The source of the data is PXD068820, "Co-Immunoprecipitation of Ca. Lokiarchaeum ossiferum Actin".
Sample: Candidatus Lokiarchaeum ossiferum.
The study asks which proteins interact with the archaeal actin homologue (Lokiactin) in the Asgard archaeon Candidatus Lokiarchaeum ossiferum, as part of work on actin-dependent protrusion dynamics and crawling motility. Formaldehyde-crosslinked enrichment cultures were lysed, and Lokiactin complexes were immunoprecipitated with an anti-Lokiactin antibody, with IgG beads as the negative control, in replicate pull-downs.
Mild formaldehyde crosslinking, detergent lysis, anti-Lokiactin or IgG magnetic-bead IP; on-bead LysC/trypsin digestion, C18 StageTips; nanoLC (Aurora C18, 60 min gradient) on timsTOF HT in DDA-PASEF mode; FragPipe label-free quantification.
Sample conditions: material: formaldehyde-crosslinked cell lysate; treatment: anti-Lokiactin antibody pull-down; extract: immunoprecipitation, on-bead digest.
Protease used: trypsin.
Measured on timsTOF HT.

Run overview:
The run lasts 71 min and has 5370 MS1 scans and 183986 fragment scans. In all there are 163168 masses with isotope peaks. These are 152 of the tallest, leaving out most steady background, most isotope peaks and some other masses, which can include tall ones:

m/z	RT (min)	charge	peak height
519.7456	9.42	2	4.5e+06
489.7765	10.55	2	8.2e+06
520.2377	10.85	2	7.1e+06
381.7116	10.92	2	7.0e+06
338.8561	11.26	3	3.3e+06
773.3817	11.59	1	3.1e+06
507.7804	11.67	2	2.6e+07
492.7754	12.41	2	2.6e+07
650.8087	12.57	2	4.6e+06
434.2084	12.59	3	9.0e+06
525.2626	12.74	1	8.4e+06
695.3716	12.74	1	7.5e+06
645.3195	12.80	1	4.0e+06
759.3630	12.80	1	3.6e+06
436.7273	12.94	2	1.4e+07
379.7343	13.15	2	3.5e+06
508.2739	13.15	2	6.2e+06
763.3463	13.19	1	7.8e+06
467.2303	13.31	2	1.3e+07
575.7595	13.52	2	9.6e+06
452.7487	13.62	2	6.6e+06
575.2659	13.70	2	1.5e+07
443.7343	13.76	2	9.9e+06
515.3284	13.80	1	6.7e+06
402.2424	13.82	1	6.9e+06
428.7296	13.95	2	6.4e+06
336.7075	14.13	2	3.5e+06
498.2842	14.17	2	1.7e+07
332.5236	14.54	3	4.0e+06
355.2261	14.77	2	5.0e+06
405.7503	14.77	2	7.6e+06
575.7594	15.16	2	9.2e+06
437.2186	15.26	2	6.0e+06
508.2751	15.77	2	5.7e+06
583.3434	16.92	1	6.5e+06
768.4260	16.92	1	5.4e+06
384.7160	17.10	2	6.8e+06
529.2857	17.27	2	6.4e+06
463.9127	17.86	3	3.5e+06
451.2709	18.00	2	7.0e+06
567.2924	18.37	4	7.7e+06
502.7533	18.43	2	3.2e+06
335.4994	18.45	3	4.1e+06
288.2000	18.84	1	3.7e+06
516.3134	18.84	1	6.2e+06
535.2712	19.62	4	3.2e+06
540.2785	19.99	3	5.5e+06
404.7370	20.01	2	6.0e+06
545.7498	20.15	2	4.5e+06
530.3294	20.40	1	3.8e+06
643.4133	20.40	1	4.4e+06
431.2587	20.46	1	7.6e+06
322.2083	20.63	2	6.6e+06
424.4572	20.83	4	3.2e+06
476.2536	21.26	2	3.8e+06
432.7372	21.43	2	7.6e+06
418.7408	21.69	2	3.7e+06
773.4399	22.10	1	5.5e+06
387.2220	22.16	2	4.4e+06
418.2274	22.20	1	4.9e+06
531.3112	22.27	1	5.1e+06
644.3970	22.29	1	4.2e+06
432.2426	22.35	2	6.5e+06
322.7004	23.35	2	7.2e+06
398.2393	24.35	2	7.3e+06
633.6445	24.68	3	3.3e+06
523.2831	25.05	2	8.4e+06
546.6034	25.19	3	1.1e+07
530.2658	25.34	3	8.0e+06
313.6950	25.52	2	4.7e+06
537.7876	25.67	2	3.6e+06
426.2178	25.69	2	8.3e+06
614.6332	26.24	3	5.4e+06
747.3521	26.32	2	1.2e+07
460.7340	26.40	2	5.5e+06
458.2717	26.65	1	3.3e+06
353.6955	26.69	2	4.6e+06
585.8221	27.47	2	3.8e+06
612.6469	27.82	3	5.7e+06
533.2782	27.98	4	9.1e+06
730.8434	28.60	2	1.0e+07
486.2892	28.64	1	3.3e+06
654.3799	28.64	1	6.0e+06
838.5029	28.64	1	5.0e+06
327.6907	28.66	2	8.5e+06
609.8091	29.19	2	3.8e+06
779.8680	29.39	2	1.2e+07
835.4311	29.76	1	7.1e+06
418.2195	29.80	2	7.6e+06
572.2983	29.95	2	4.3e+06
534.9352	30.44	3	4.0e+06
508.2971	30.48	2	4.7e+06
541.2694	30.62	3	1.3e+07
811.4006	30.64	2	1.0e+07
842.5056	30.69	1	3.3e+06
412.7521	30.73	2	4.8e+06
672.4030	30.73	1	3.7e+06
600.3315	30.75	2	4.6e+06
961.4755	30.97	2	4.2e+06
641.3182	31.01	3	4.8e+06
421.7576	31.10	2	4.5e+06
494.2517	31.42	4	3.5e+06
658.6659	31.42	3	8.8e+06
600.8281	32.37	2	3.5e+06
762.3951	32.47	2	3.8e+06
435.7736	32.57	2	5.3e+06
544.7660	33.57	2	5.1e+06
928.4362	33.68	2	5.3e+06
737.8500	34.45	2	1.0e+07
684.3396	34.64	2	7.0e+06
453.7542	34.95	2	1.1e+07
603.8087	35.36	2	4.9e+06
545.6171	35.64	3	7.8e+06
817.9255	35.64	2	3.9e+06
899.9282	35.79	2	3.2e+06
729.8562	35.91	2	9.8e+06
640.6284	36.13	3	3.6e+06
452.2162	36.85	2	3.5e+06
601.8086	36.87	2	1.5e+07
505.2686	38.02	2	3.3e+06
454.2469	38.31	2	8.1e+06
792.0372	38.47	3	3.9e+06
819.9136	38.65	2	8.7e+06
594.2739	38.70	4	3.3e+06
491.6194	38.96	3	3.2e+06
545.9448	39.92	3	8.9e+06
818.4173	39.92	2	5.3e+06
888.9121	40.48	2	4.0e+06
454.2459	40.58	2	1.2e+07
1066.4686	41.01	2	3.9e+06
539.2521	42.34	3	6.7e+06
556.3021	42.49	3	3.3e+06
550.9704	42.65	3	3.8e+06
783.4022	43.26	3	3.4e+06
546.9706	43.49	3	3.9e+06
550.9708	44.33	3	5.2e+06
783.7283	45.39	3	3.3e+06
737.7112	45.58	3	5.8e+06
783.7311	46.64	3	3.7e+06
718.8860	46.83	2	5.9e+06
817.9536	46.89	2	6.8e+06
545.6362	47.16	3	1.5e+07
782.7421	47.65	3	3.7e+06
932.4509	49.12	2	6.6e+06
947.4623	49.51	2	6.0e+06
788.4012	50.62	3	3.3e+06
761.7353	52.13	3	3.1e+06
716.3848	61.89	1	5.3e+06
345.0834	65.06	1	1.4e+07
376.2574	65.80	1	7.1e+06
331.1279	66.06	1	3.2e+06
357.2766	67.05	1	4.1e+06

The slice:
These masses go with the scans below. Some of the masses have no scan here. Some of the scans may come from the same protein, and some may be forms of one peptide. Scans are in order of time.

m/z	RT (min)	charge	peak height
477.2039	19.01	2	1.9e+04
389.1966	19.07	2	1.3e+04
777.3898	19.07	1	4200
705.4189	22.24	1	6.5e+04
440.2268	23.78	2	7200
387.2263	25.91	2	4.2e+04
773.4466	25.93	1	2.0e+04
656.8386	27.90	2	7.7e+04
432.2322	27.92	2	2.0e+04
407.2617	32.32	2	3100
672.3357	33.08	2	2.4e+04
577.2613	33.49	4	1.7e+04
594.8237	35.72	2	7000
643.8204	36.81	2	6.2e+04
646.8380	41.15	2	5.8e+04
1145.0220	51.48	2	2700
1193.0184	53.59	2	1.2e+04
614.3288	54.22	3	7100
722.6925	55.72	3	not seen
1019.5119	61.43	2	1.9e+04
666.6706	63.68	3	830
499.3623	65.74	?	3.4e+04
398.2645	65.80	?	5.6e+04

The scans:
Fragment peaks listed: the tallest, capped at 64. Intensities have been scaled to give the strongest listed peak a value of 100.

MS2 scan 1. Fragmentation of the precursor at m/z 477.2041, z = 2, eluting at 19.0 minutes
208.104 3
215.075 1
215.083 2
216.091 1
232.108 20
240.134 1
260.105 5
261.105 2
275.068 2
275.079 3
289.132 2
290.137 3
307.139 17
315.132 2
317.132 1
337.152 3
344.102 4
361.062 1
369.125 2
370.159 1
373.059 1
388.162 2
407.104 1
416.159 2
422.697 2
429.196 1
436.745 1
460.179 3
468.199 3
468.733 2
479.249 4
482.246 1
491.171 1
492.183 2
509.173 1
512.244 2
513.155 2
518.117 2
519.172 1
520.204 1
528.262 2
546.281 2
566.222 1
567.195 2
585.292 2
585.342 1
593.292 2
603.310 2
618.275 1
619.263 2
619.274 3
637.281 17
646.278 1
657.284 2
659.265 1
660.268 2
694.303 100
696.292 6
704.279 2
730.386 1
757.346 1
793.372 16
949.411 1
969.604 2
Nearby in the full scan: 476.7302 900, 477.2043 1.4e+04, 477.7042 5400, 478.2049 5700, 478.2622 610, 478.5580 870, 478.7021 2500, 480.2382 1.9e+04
Peaks accounted for: 307.139 is y2, 637.281 is y5, 694.303 is y6, 793.372 is y7, 260.105 is b2, 317.132 is b3, 232.108 is a2, 289.132 is a3, 468.199 is precursor-H2O++, 275.079 is int GC(cam)G
Matches:
1. C(cam)VGC(cam)GLC(cam)K, probability 90%
From: 4Fe-4S ferredoxin-type domain-containing protein (NEF87_001208, A0ABY6HN34)

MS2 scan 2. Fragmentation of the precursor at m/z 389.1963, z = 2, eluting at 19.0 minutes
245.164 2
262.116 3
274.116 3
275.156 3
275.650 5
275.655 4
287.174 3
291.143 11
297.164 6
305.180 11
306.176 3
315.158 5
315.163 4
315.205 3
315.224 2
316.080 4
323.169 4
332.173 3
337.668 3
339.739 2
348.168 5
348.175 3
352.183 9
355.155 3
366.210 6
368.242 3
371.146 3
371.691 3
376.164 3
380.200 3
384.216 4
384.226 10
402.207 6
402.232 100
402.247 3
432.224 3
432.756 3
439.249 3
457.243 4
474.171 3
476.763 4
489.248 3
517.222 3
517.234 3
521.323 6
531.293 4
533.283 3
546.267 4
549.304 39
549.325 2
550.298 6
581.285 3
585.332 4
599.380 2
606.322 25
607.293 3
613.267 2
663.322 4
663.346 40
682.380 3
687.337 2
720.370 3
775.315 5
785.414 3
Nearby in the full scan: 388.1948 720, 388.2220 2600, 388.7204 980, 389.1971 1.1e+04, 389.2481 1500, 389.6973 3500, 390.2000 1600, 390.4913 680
Peaks accounted for: 305.180 is y3, 402.232 is y4, 549.304 is y5, 275.156 is y5++, 606.322 is y6, 663.346 is y7, 332.173 is y7++, 720.370 is y8, 376.164 is b5, 287.174 is y3-H2O, 384.226 is y4-H2O, 531.293 is y5-H2O, 323.169 is y7-H2O++, 613.267 is b8-H2O, 348.168 is a5, 380.200 is precursor-H2O++
Matches:
1. GGGGFPTGK, probability 99%
From: 4Fe-4S ferredoxin-type domain-containing protein (NEF87_001208, A0ABY6HN34)

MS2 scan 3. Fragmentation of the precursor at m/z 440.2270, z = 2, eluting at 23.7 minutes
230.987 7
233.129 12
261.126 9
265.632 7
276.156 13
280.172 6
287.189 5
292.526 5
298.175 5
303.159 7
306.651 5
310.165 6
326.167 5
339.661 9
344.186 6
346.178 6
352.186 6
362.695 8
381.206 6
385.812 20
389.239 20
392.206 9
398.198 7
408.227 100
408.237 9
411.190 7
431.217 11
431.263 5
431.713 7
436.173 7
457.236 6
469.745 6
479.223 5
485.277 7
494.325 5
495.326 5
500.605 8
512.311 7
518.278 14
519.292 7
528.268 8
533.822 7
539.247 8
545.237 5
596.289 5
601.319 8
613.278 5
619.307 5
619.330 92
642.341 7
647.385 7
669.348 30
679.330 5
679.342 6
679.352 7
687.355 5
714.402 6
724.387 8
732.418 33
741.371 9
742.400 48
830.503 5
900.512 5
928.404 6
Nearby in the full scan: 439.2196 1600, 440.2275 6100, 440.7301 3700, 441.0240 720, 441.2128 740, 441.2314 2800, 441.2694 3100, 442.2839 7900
Peaks accounted for: 276.156 is y2, 389.239 is y3, 619.330 is y5, 310.165 is y5++, 732.418 is y6, 261.126 is b2, 601.319 is y5-H2O, 714.402 is y6-H2O, 669.348 is b6-CH4SO, 233.129 is a2, 408.227 is precursor-CH4SO++, 431.217 is precursor-H2O++, 431.713 is precursor-NH3++
Matches:
1. M(ox)LETLEK, probability 85%
From: 4Fe-4S ferredoxin-type domain-containing protein (NEF87_001208, A0ABY6HN34)

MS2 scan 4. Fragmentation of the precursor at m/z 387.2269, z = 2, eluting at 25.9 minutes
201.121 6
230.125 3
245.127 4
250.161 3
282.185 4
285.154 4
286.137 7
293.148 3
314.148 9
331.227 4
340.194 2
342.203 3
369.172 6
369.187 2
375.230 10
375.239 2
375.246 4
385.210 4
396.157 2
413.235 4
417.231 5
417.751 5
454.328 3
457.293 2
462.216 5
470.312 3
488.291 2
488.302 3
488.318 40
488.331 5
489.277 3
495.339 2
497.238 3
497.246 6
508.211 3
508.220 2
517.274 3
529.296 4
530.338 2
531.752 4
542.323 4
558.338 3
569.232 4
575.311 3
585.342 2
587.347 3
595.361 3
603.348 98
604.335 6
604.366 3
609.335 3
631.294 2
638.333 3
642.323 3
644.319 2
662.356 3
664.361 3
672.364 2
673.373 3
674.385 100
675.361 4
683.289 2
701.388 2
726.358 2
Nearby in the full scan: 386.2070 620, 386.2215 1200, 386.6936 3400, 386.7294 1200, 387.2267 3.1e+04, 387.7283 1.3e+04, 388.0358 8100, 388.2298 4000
Peaks accounted for: 375.239 is y3, 488.318 is y4, 603.348 is y5, 674.385 is y6, 286.137 is b3, 245.127 is y2-NH3, 470.312 is y4-H2O, 585.342 is y5-H2O, 342.203 is int DII
Matches:
1. VADIISR, probability 85%
From: 4Fe-4S ferredoxin-type domain-containing protein (NEF87_001208, A0ABY6HN34)

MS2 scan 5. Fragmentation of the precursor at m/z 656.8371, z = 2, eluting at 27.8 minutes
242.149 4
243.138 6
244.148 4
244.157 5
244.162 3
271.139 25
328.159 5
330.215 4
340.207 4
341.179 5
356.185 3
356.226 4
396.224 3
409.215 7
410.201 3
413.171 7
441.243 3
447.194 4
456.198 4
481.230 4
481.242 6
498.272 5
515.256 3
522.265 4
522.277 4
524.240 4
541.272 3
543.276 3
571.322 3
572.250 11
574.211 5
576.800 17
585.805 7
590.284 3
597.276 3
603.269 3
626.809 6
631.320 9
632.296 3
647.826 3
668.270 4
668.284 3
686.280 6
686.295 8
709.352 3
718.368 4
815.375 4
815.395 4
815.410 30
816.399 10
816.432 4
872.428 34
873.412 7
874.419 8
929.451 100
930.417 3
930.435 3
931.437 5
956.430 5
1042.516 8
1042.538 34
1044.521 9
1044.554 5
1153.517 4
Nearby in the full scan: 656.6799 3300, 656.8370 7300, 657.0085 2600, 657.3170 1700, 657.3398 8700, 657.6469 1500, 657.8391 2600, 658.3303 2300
Peaks accounted for: 244.162 is y2, 631.320 is y6, 718.368 is y7, 815.410 is y8, 872.428 is y9, 929.451 is y10, 1042.538 is y11, 585.805 is y12++, 271.139 is b3, 441.243 is b5, 498.272 is b6, 956.430 is b11, 576.800 is y12-H2O++, 481.242 is b6-NH3, 647.826 is precursor-H2O++, 242.149 is int QI, 572.250 is int PSGGC(cam)I
Matches:
1. AAQIGGPSGGC(cam)IPK, probability 99%
From: 4Fe-4S ferredoxin-type domain-containing protein (NEF87_001208, A0ABY6HN34)

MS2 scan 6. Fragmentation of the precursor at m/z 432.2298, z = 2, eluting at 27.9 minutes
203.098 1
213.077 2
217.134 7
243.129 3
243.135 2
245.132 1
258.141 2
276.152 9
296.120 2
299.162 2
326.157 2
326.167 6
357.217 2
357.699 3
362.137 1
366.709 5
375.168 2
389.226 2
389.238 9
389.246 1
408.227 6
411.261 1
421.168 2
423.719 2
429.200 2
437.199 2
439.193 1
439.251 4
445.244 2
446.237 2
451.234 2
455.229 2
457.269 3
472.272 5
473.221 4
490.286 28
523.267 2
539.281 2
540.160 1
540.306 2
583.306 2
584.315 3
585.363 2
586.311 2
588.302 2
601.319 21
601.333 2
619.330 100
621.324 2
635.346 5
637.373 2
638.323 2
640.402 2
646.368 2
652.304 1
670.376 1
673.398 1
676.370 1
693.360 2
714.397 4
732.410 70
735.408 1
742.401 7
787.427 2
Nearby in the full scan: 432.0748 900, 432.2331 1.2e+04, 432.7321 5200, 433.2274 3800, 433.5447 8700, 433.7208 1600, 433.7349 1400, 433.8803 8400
Relative to scan 3, the neutral mass is about 15.99 Da lighter. Recurring here: scan 3's y2, y3, y5 and y6. Moved by the same mass: that scan's b2 to 245.132.
Peaks accounted for: 276.152 is y2, 389.238 is y3, 490.286 is y4, 619.330 is y5, 732.410 is y6, 366.709 is y6++, 245.132 is b2, 588.302 is b5, 258.141 is y2-H2O, 472.272 is y4-H2O, 601.319 is y5-H2O, 714.397 is y6-H2O, 357.699 is y6-H2O++, 217.134 is a2, 423.719 is precursor-NH3++, 243.135 is int LE, 473.221 is int ETLE
Matches:
1. MLETLEK, probability 99%
From: 4Fe-4S ferredoxin-type domain-containing protein (NEF87_001208, A0ABY6HN34)

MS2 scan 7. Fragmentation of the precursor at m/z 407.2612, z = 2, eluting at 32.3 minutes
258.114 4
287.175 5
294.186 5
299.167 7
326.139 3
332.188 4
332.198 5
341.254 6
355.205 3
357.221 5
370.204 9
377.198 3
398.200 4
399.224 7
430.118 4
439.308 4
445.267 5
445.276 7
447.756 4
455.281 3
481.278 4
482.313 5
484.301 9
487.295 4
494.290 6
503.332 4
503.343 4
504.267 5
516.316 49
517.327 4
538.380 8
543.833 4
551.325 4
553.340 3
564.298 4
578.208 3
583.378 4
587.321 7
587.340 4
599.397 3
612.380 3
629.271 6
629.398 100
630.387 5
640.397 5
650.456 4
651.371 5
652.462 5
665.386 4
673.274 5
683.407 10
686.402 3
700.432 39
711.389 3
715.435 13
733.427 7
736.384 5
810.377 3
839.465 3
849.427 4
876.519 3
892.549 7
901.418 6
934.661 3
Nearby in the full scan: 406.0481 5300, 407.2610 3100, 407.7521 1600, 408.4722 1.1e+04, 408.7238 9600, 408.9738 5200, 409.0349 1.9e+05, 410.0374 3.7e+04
Peaks accounted for: 332.188 is y3, 445.276 is y4, 516.316 is y5, 629.398 is y6, 700.432 is y7, 612.380 is y6-NH3, 683.407 is y7-NH3
Matches:
1. IAIAIGQK, probability 80%
From: Uncharacterized protein (NEF87_002841, A0ABY6HSR5), if the peptide is right

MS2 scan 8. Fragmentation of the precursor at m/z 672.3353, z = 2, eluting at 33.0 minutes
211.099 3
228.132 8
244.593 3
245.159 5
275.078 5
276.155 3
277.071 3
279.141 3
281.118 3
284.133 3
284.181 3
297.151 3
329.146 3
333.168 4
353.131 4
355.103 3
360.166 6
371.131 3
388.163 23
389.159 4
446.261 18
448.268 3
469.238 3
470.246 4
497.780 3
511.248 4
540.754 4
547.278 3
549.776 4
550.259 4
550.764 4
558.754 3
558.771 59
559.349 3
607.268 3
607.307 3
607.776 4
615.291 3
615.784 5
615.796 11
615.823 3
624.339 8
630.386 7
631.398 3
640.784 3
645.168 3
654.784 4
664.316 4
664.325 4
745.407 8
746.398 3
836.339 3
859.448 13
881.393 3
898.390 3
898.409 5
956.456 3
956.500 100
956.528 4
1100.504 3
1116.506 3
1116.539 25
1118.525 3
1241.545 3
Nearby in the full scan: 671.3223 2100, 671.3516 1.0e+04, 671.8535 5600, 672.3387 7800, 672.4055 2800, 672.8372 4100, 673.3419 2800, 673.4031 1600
Peaks accounted for: 276.155 is y2, 446.261 is y4, 559.349 is y5, 630.386 is y6, 745.407 is y7, 859.448 is y8, 956.500 is y9, 1116.539 is y10, 558.771 is y10++, 615.796 is y11++, 228.132 is b2, 388.163 is b3, 898.409 is b8, 470.246 is y9-NH3++, 549.776 is y10-H2O++, 550.259 is y10-NH3++, 607.268 is y11-NH3++, 371.131 is b3-NH3, 881.393 is b8-NH3, 360.166 is a3, 511.248 is int PNDAI, 624.339 is int PNDAIL, 550.764 is y10-NH3++ isotope
Matches:
1. LNC(cam)PNDAILGEK, probability 99%
From: 4Fe-4S ferredoxin-type domain-containing protein (NEF87_001208, A0ABY6HN34)

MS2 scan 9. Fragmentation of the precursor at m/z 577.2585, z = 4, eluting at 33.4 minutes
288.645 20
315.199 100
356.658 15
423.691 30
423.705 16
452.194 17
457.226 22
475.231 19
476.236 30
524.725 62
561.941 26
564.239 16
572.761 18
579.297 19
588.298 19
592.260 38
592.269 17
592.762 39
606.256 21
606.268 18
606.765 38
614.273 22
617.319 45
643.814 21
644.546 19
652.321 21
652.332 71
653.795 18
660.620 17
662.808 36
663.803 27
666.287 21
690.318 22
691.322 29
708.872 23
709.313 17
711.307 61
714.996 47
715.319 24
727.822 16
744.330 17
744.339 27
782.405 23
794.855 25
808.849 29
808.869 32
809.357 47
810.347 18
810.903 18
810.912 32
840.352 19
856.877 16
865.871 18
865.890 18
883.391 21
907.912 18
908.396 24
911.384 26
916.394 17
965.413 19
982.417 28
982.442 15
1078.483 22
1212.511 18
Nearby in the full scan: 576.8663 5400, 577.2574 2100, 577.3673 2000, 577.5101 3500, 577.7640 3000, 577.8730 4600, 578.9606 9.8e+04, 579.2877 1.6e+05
Peaks accounted for: 315.199 is y3, 475.231 is y4, 288.645 is y5++, 690.318 is y6, 982.442 is y8, 714.996 is y17+++, 711.307 is b5, 606.256 is b9++, 662.808 is b10++, 744.330 is b11++, 808.849 is b12++, 865.871 is b13++, 916.394 is b14++, 965.413 is y8-NH3, 1078.483 is y9-NH3, 911.384 is y15-H2O++, 653.795 is b10-H2O++, 856.877 is b13-H2O++, 572.761 is precursor-H2O++++, 564.239 is int RDEY, 809.357 is b12++ isotope
Matches:
1. YFRDEYEAHLYENTC(cam)PAK, probability 99%
From: 4Fe-4S ferredoxin-type domain-containing protein (NEF87_001208, A0ABY6HN34)

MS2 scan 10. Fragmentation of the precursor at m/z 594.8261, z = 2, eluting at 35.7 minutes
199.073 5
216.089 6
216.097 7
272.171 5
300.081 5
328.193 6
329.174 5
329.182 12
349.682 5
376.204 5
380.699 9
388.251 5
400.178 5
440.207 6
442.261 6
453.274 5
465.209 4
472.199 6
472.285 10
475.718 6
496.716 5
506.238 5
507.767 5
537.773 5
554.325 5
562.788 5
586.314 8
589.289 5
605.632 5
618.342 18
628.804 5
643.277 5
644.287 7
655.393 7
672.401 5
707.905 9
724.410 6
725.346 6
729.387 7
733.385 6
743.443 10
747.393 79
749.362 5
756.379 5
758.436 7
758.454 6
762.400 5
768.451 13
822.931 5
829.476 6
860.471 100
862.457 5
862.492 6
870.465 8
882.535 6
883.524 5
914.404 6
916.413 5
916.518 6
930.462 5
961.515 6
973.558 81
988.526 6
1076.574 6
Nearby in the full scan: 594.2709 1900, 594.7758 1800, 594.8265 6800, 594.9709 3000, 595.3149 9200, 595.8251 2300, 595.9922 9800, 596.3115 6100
Peaks accounted for: 388.251 is y4, 618.342 is y6, 747.393 is y7, 860.471 is y8, 973.558 is y9, 216.097 is b2, 329.182 is b3, 442.261 is b4, 472.285 is y5-NH3, 729.387 is y7-H2O, 199.073 is b2-NH3, 586.314 is precursor-NH3++
Matches:
1. SQILEETAGLK, probability 99%
From: Uncharacterized protein (NEF87_002841, A0ABY6HSR5)

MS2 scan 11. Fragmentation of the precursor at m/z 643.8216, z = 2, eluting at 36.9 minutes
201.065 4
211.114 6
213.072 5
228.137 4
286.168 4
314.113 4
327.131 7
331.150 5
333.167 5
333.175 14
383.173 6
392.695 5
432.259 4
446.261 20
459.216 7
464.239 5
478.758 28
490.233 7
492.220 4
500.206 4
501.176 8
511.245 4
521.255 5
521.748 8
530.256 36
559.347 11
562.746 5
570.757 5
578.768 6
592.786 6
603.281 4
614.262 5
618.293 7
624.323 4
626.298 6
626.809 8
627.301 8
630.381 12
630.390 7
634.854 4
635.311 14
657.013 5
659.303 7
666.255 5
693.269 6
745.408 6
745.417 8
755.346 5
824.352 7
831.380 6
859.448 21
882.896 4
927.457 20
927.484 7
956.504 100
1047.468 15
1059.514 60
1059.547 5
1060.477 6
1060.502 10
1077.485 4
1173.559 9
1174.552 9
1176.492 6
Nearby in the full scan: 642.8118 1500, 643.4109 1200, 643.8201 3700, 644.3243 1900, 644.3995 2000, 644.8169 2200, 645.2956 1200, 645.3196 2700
Against scan 8, the neutral mass is about 57.03 Da lighter. The peaks in common include that scan's b2, y4, y5, y6, y7, y8 and y9. Moved by the same mass, divided by the ion's charge: scan 8's y10 to 1059.514, y10++ to 530.256.
Peaks accounted for: 333.175 is y3, 446.261 is y4, 559.347 is y5, 630.381 is y6, 745.408 is y7, 859.448 is y8, 956.504 is y9, 478.758 is y9++, 1059.514 is y10, 530.256 is y10++, 1173.559 is y11, 228.137 is b2, 331.150 is b3, 521.255 is y10-H2O++, 521.748 is y10-NH3++, 578.768 is y11-NH3++, 314.113 is b3-NH3, 824.352 is b8-NH3, 635.311 is precursor-NH3++, 327.131 is int PND
Matches:
1. LNCPNDAILGEK, probability 99%
From: 4Fe-4S ferredoxin-type domain-containing protein (NEF87_001208, A0ABY6HN34)

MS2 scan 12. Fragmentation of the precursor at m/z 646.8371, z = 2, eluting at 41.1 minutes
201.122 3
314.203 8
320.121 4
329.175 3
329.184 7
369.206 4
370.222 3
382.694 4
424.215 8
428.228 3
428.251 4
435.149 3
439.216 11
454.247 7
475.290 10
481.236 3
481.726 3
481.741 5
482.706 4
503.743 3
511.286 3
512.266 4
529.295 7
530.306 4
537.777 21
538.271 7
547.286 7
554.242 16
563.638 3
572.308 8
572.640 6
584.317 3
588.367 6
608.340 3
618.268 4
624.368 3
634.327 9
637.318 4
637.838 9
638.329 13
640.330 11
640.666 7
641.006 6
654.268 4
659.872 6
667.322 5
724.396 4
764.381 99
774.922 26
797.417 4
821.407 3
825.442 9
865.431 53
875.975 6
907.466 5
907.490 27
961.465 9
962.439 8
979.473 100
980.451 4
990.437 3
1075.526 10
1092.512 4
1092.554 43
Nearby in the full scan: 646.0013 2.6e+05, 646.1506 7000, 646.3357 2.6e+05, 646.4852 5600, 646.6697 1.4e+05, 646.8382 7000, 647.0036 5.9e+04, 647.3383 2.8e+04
Peaks accounted for: 439.216 is y3, 554.242 is y4, 667.322 is y5, 764.381 is y6, 382.694 is y6++, 865.431 is y7, 979.473 is y8, 1092.554 is y9, 201.122 is b2, 314.203 is b3, 428.251 is b4, 529.295 is b5, 424.215 is y7-H2O++, 961.465 is y8-H2O, 962.439 is y8-NH3, 481.236 is y8-H2O++, 481.726 is y8-NH3++, 1075.526 is y9-NH3, 537.777 is y9-H2O++, 538.271 is y9-NH3++, 511.286 is b5-H2O, 512.266 is b5-NH3, 608.340 is b6-H2O, 637.838 is precursor-H2O++, 638.329 is precursor-NH3++, 329.184 is int INT
Matches:
1. SLINTPIDYEK, probability 99%
From: 4Fe-4S ferredoxin-type domain-containing protein (NEF87_001208, A0ABY6HN34)

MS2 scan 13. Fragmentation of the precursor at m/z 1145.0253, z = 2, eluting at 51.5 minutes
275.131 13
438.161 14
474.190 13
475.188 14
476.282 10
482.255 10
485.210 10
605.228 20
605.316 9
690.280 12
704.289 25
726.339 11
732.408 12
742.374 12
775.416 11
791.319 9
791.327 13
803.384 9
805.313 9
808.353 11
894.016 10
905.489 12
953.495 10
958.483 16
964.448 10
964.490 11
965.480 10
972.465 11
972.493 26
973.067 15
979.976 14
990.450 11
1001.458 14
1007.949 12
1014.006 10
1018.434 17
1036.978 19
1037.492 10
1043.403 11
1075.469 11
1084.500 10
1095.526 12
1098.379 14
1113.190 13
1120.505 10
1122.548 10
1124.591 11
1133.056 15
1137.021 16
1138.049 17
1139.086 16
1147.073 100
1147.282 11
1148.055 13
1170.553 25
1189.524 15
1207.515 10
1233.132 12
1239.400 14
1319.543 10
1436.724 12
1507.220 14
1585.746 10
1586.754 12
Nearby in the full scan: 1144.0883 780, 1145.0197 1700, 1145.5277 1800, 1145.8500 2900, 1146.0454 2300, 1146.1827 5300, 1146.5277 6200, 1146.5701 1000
Peaks accounted for: 605.316 is y5, 1170.553 is y10, 1585.746 is y14, 972.465 is y17++, 1036.978 is y18++, 474.190 is b4, 605.228 is b5, 704.289 is b6, 791.327 is b7, 1018.434 is b9, 1189.524 is b11-NH3, 1319.543 is b12-H2O, 1586.754 is y14 isotope
Matches:
1. TDEQMVSQVTSMEAFETVEK, probability 90%
From: Uncharacterized protein (NEF87_002841, A0ABY6HSR5)

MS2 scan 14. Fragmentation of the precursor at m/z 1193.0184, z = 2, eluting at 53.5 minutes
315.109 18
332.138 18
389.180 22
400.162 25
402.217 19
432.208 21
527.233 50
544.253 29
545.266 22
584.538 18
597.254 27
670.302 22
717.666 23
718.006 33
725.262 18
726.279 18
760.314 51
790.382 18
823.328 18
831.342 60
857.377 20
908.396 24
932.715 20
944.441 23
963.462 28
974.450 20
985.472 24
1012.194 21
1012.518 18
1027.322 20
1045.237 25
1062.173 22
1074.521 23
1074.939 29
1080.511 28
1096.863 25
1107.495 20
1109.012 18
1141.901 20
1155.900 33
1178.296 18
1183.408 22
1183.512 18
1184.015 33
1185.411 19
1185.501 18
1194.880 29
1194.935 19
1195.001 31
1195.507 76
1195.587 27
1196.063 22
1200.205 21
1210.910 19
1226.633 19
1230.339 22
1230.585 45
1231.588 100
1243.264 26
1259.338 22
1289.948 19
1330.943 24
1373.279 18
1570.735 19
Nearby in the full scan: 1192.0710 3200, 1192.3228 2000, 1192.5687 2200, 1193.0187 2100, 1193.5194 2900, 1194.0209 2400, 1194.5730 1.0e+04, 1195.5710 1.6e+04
Peaks accounted for: 597.254 is y5, 760.314 is y6, 831.342 is y7, 944.441 is y8, 1107.495 is y9, 544.253 is b5, 857.377 is b8, 527.233 is b5-NH3, 1184.015 is precursor-H2O++
Matches:
1. C(cam)GLVNPESYEEYLAYDDGYK, probability 90%
From: 4Fe-4S ferredoxin-type domain-containing protein (NEF87_001208, A0ABY6HN34)

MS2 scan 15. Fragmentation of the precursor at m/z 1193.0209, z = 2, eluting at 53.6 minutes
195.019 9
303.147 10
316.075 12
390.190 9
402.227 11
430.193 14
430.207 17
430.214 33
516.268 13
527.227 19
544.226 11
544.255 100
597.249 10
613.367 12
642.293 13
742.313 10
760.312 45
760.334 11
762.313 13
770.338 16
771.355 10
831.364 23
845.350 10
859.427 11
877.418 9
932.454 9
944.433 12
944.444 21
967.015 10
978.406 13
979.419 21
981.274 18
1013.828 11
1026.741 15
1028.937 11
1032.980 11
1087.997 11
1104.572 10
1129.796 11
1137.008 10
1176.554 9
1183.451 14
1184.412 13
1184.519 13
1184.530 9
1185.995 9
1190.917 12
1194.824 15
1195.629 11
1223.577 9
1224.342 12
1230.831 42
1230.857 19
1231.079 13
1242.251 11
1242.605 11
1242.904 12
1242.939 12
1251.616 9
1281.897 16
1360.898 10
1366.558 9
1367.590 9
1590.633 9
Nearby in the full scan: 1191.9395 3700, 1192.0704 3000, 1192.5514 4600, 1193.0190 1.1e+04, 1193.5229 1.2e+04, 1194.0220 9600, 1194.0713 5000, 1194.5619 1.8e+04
The same precursor as scan 14 and at about the same time. The peaks in common include that scan's b5, y5, y6 and y8.
Peaks accounted for: 597.249 is y5, 760.312 is y6, 831.364 is y7, 944.433 is y8, 978.406 is y16++, 430.214 is b4, 544.255 is b5, 770.338 is b7, 742.313 is y6-H2O, 527.227 is b5-NH3, 303.147 is a3, 1184.519 is precursor-NH3++
Matches:
1. C(cam)GLVNPESYEEYLAYDDGYK, probability 90%
From: 4Fe-4S ferredoxin-type domain-containing protein (NEF87_001208, A0ABY6HN34)

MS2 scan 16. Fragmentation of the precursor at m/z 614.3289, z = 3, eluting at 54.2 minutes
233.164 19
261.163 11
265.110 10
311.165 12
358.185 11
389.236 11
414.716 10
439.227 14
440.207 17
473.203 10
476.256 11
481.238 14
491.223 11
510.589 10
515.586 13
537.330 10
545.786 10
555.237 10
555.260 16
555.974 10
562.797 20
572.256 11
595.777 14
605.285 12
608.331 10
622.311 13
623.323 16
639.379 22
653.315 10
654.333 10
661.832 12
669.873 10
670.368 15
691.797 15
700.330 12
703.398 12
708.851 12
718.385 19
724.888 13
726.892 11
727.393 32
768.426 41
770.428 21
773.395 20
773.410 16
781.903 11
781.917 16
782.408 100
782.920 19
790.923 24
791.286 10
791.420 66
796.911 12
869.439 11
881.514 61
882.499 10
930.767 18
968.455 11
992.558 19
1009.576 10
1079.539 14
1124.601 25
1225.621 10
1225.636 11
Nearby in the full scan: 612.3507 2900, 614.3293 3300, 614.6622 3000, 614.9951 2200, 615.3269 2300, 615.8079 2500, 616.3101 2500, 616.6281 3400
Peaks accounted for: 639.379 is y5, 768.426 is y6, 881.514 is y7, 1009.576 is y8, 1124.601 is y9, 562.797 is y9++, 1225.636 is y10, 669.873 is y11++, 726.892 is y12++, 790.923 is y13++, 261.163 is b2, 992.558 is y8-NH3, 718.385 is y12-NH3++, 781.917 is y13-H2O++, 782.408 is b13-H2O++, 233.164 is a2, 608.331 is precursor-H2O+++
Matches:
1. FIQNLTDQLEEHLIK, probability 99%
From: Uncharacterized protein (NEF87_002841, A0ABY6HSR5)

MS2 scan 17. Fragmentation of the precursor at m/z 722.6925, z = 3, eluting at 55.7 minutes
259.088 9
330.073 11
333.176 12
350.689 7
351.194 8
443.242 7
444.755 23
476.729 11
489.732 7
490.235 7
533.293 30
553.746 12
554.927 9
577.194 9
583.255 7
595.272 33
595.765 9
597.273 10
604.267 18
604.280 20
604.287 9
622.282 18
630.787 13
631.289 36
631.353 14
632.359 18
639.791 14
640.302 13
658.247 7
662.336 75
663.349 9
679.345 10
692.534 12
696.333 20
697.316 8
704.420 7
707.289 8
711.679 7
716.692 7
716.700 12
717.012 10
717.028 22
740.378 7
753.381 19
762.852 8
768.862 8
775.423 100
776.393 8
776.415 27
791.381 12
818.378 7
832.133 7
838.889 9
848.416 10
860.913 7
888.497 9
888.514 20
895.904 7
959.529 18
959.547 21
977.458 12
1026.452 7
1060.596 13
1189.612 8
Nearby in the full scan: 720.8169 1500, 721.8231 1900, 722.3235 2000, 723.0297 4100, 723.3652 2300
Peaks accounted for: 333.176 is y3, 533.293 is y5, 662.336 is y6, 775.423 is y7, 888.497 is y8, 444.755 is y8++, 959.547 is y9, 1060.596 is y10, 1189.612 is y11, 631.353 is b7, 791.381 is b8, 848.416 is b9, 977.458 is b10, 553.746 is b11++, 604.280 is b12++, 639.791 is b13++, 696.333 is b14++, 860.913 is b17++, 679.345 is y13-H2O++, 595.272 is b12-H2O++, 595.765 is b12-NH3++, 630.787 is b13-H2O++, 631.289 is b13-NH3++, 716.692 is precursor-H2O+++, 717.028 is precursor-NH3+++
Matches:
1. KGAGAFVC(cam)GEETALIESIEGK, probability 99%
From: 4Fe-4S ferredoxin-type domain-containing protein (NEF87_001208, A0ABY6HN34)

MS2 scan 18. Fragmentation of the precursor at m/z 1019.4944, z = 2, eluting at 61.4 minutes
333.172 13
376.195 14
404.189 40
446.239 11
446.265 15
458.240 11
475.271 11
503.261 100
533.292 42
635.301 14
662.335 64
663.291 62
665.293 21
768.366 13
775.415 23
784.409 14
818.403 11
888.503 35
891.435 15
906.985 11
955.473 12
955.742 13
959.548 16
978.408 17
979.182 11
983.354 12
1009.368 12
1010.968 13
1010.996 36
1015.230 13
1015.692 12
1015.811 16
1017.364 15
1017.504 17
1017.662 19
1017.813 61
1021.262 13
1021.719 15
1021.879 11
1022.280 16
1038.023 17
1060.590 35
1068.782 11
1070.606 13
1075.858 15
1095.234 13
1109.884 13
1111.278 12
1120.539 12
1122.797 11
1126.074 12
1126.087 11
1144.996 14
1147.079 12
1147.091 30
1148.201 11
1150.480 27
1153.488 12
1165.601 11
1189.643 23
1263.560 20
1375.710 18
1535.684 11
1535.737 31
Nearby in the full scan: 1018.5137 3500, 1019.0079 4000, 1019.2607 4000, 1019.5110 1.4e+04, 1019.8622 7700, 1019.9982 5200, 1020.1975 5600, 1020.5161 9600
Compared with scan 17, this peptide measures about 128.08 Da lighter. Shared peaks include scan 17's y3, y5, y6, y7, y8, y9 and y10. Moved by the same mass: that scan's b7 to 503.261 (b6 here), b8 to 663.291 (b7 here).
Peaks accounted for: 333.172 is y3, 446.265 is y4, 533.292 is y5, 662.335 is y6, 775.415 is y7, 888.503 is y8, 959.548 is y9, 1060.590 is y10, 1189.643 is y11, 1375.710 is y13, 1535.737 is y14, 768.366 is y14++, 891.435 is y16++, 955.473 is y18++, 404.189 is b5, 503.261 is b6, 663.291 is b7, 978.408 is b10, 1150.480 is b12, 1263.560 is b13, 635.301 is a7, 1010.968 is precursor-NH3++
Matches:
1. GAGAFVC(cam)GEETALIESIEGK, probability 99%
From: 4Fe-4S ferredoxin-type domain-containing protein (NEF87_001208, A0ABY6HN34)

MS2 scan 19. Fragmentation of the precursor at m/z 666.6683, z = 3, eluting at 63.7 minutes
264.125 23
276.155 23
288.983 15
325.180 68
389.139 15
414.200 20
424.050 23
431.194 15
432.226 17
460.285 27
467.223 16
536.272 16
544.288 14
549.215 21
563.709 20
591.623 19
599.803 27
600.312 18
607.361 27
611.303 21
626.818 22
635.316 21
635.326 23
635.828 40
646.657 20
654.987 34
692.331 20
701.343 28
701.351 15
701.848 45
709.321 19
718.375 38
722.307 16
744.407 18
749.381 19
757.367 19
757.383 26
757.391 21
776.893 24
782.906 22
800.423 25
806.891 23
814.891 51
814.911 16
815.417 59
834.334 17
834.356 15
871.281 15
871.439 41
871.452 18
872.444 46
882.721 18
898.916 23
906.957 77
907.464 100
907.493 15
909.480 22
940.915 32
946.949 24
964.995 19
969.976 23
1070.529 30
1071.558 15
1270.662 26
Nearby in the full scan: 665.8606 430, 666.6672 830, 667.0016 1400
Peaks accounted for: 460.285 is y4, 607.361 is y5, 744.407 is y6, 907.493 is y7, 1070.529 is y8, 599.803 is y9++, 635.326 is y10++, 757.383 is y12++, 814.891 is y13++, 871.439 is y14++, 906.957 is y15++, 626.818 is y10-NH3++, 692.331 is y11-NH3++, 467.223 is b5-H2O, 414.200 is int NAID, 431.194 is int DLMA, 907.464 is y15++ isotope
Matches:
1. ANAIDLMAQYYHFALTR, probability 99%
From: Uncharacterized protein (NEF87_002841, A0ABY6HSR5)

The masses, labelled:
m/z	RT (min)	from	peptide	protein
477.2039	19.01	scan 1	C(cam)VGC(cam)GLC(cam)K	4Fe-4S ferredoxin-type domain-containing protein (A0ABY6HN34)
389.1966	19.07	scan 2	GGGGFPTGK	4Fe-4S ferredoxin-type domain-containing protein (A0ABY6HN34)
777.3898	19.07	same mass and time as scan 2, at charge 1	GGGGFPTGK	4Fe-4S ferredoxin-type domain-containing protein (A0ABY6HN34)
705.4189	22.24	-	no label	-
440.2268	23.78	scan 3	M(ox)LETLEK	4Fe-4S ferredoxin-type domain-containing protein (A0ABY6HN34)
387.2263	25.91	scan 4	VADIISR	4Fe-4S ferredoxin-type domain-containing protein (A0ABY6HN34)
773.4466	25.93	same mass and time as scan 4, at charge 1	VADIISR	4Fe-4S ferredoxin-type domain-containing protein (A0ABY6HN34)
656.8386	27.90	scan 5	AAQIGGPSGGC(cam)IPK	4Fe-4S ferredoxin-type domain-containing protein (A0ABY6HN34)
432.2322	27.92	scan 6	MLETLEK	4Fe-4S ferredoxin-type domain-containing protein (A0ABY6HN34)
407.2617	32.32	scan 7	IAIAIGQK (uncertain)	Uncharacterized protein (A0ABY6HSR5), if the peptide is right
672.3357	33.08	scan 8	LNC(cam)PNDAILGEK	4Fe-4S ferredoxin-type domain-containing protein (A0ABY6HN34)
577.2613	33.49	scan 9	YFRDEYEAHLYENTC(cam)PAK	4Fe-4S ferredoxin-type domain-containing protein (A0ABY6HN34)
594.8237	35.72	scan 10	SQILEETAGLK	Uncharacterized protein (A0ABY6HSR5)
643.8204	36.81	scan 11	LNCPNDAILGEK	4Fe-4S ferredoxin-type domain-containing protein (A0ABY6HN34)
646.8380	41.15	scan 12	SLINTPIDYEK	4Fe-4S ferredoxin-type domain-containing protein (A0ABY6HN34)
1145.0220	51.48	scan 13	TDEQMVSQVTSMEAFETVEK	Uncharacterized protein (A0ABY6HSR5)
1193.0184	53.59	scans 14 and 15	C(cam)GLVNPESYEEYLAYDDGYK	4Fe-4S ferredoxin-type domain-containing protein (A0ABY6HN34)
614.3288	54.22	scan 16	FIQNLTDQLEEHLIK	Uncharacterized protein (A0ABY6HSR5)
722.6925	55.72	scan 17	KGAGAFVC(cam)GEETALIESIEGK	4Fe-4S ferredoxin-type domain-containing protein (A0ABY6HN34)
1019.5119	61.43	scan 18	GAGAFVC(cam)GEETALIESIEGK	4Fe-4S ferredoxin-type domain-containing protein (A0ABY6HN34)
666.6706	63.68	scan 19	ANAIDLMAQYYHFALTR	Uncharacterized protein (A0ABY6HSR5)
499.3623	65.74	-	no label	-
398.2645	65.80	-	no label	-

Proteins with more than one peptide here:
- Scans 1, 2, 3, 4, 5, 6, 8, 9, 11, 12, 14, 15, 17 and 18: 11 peptides of 4Fe-4S ferredoxin-type domain-containing protein (NEF87_001208, A0ABY6HN34). These scans cover residues 106-112, 159-178, 205-213, 316-336, 431-455, 506-512, 562-579 and 594-613 of its 642 residues.
- Scans 10, 13, 16 and 19: 4 peptides of Uncharacterized protein (NEF87_002841, A0ABY6HSR5). These scans cover residues 72-91, 138-152, 178-188 and 717-733 of its 815 residues. Scan 7 may belong here too.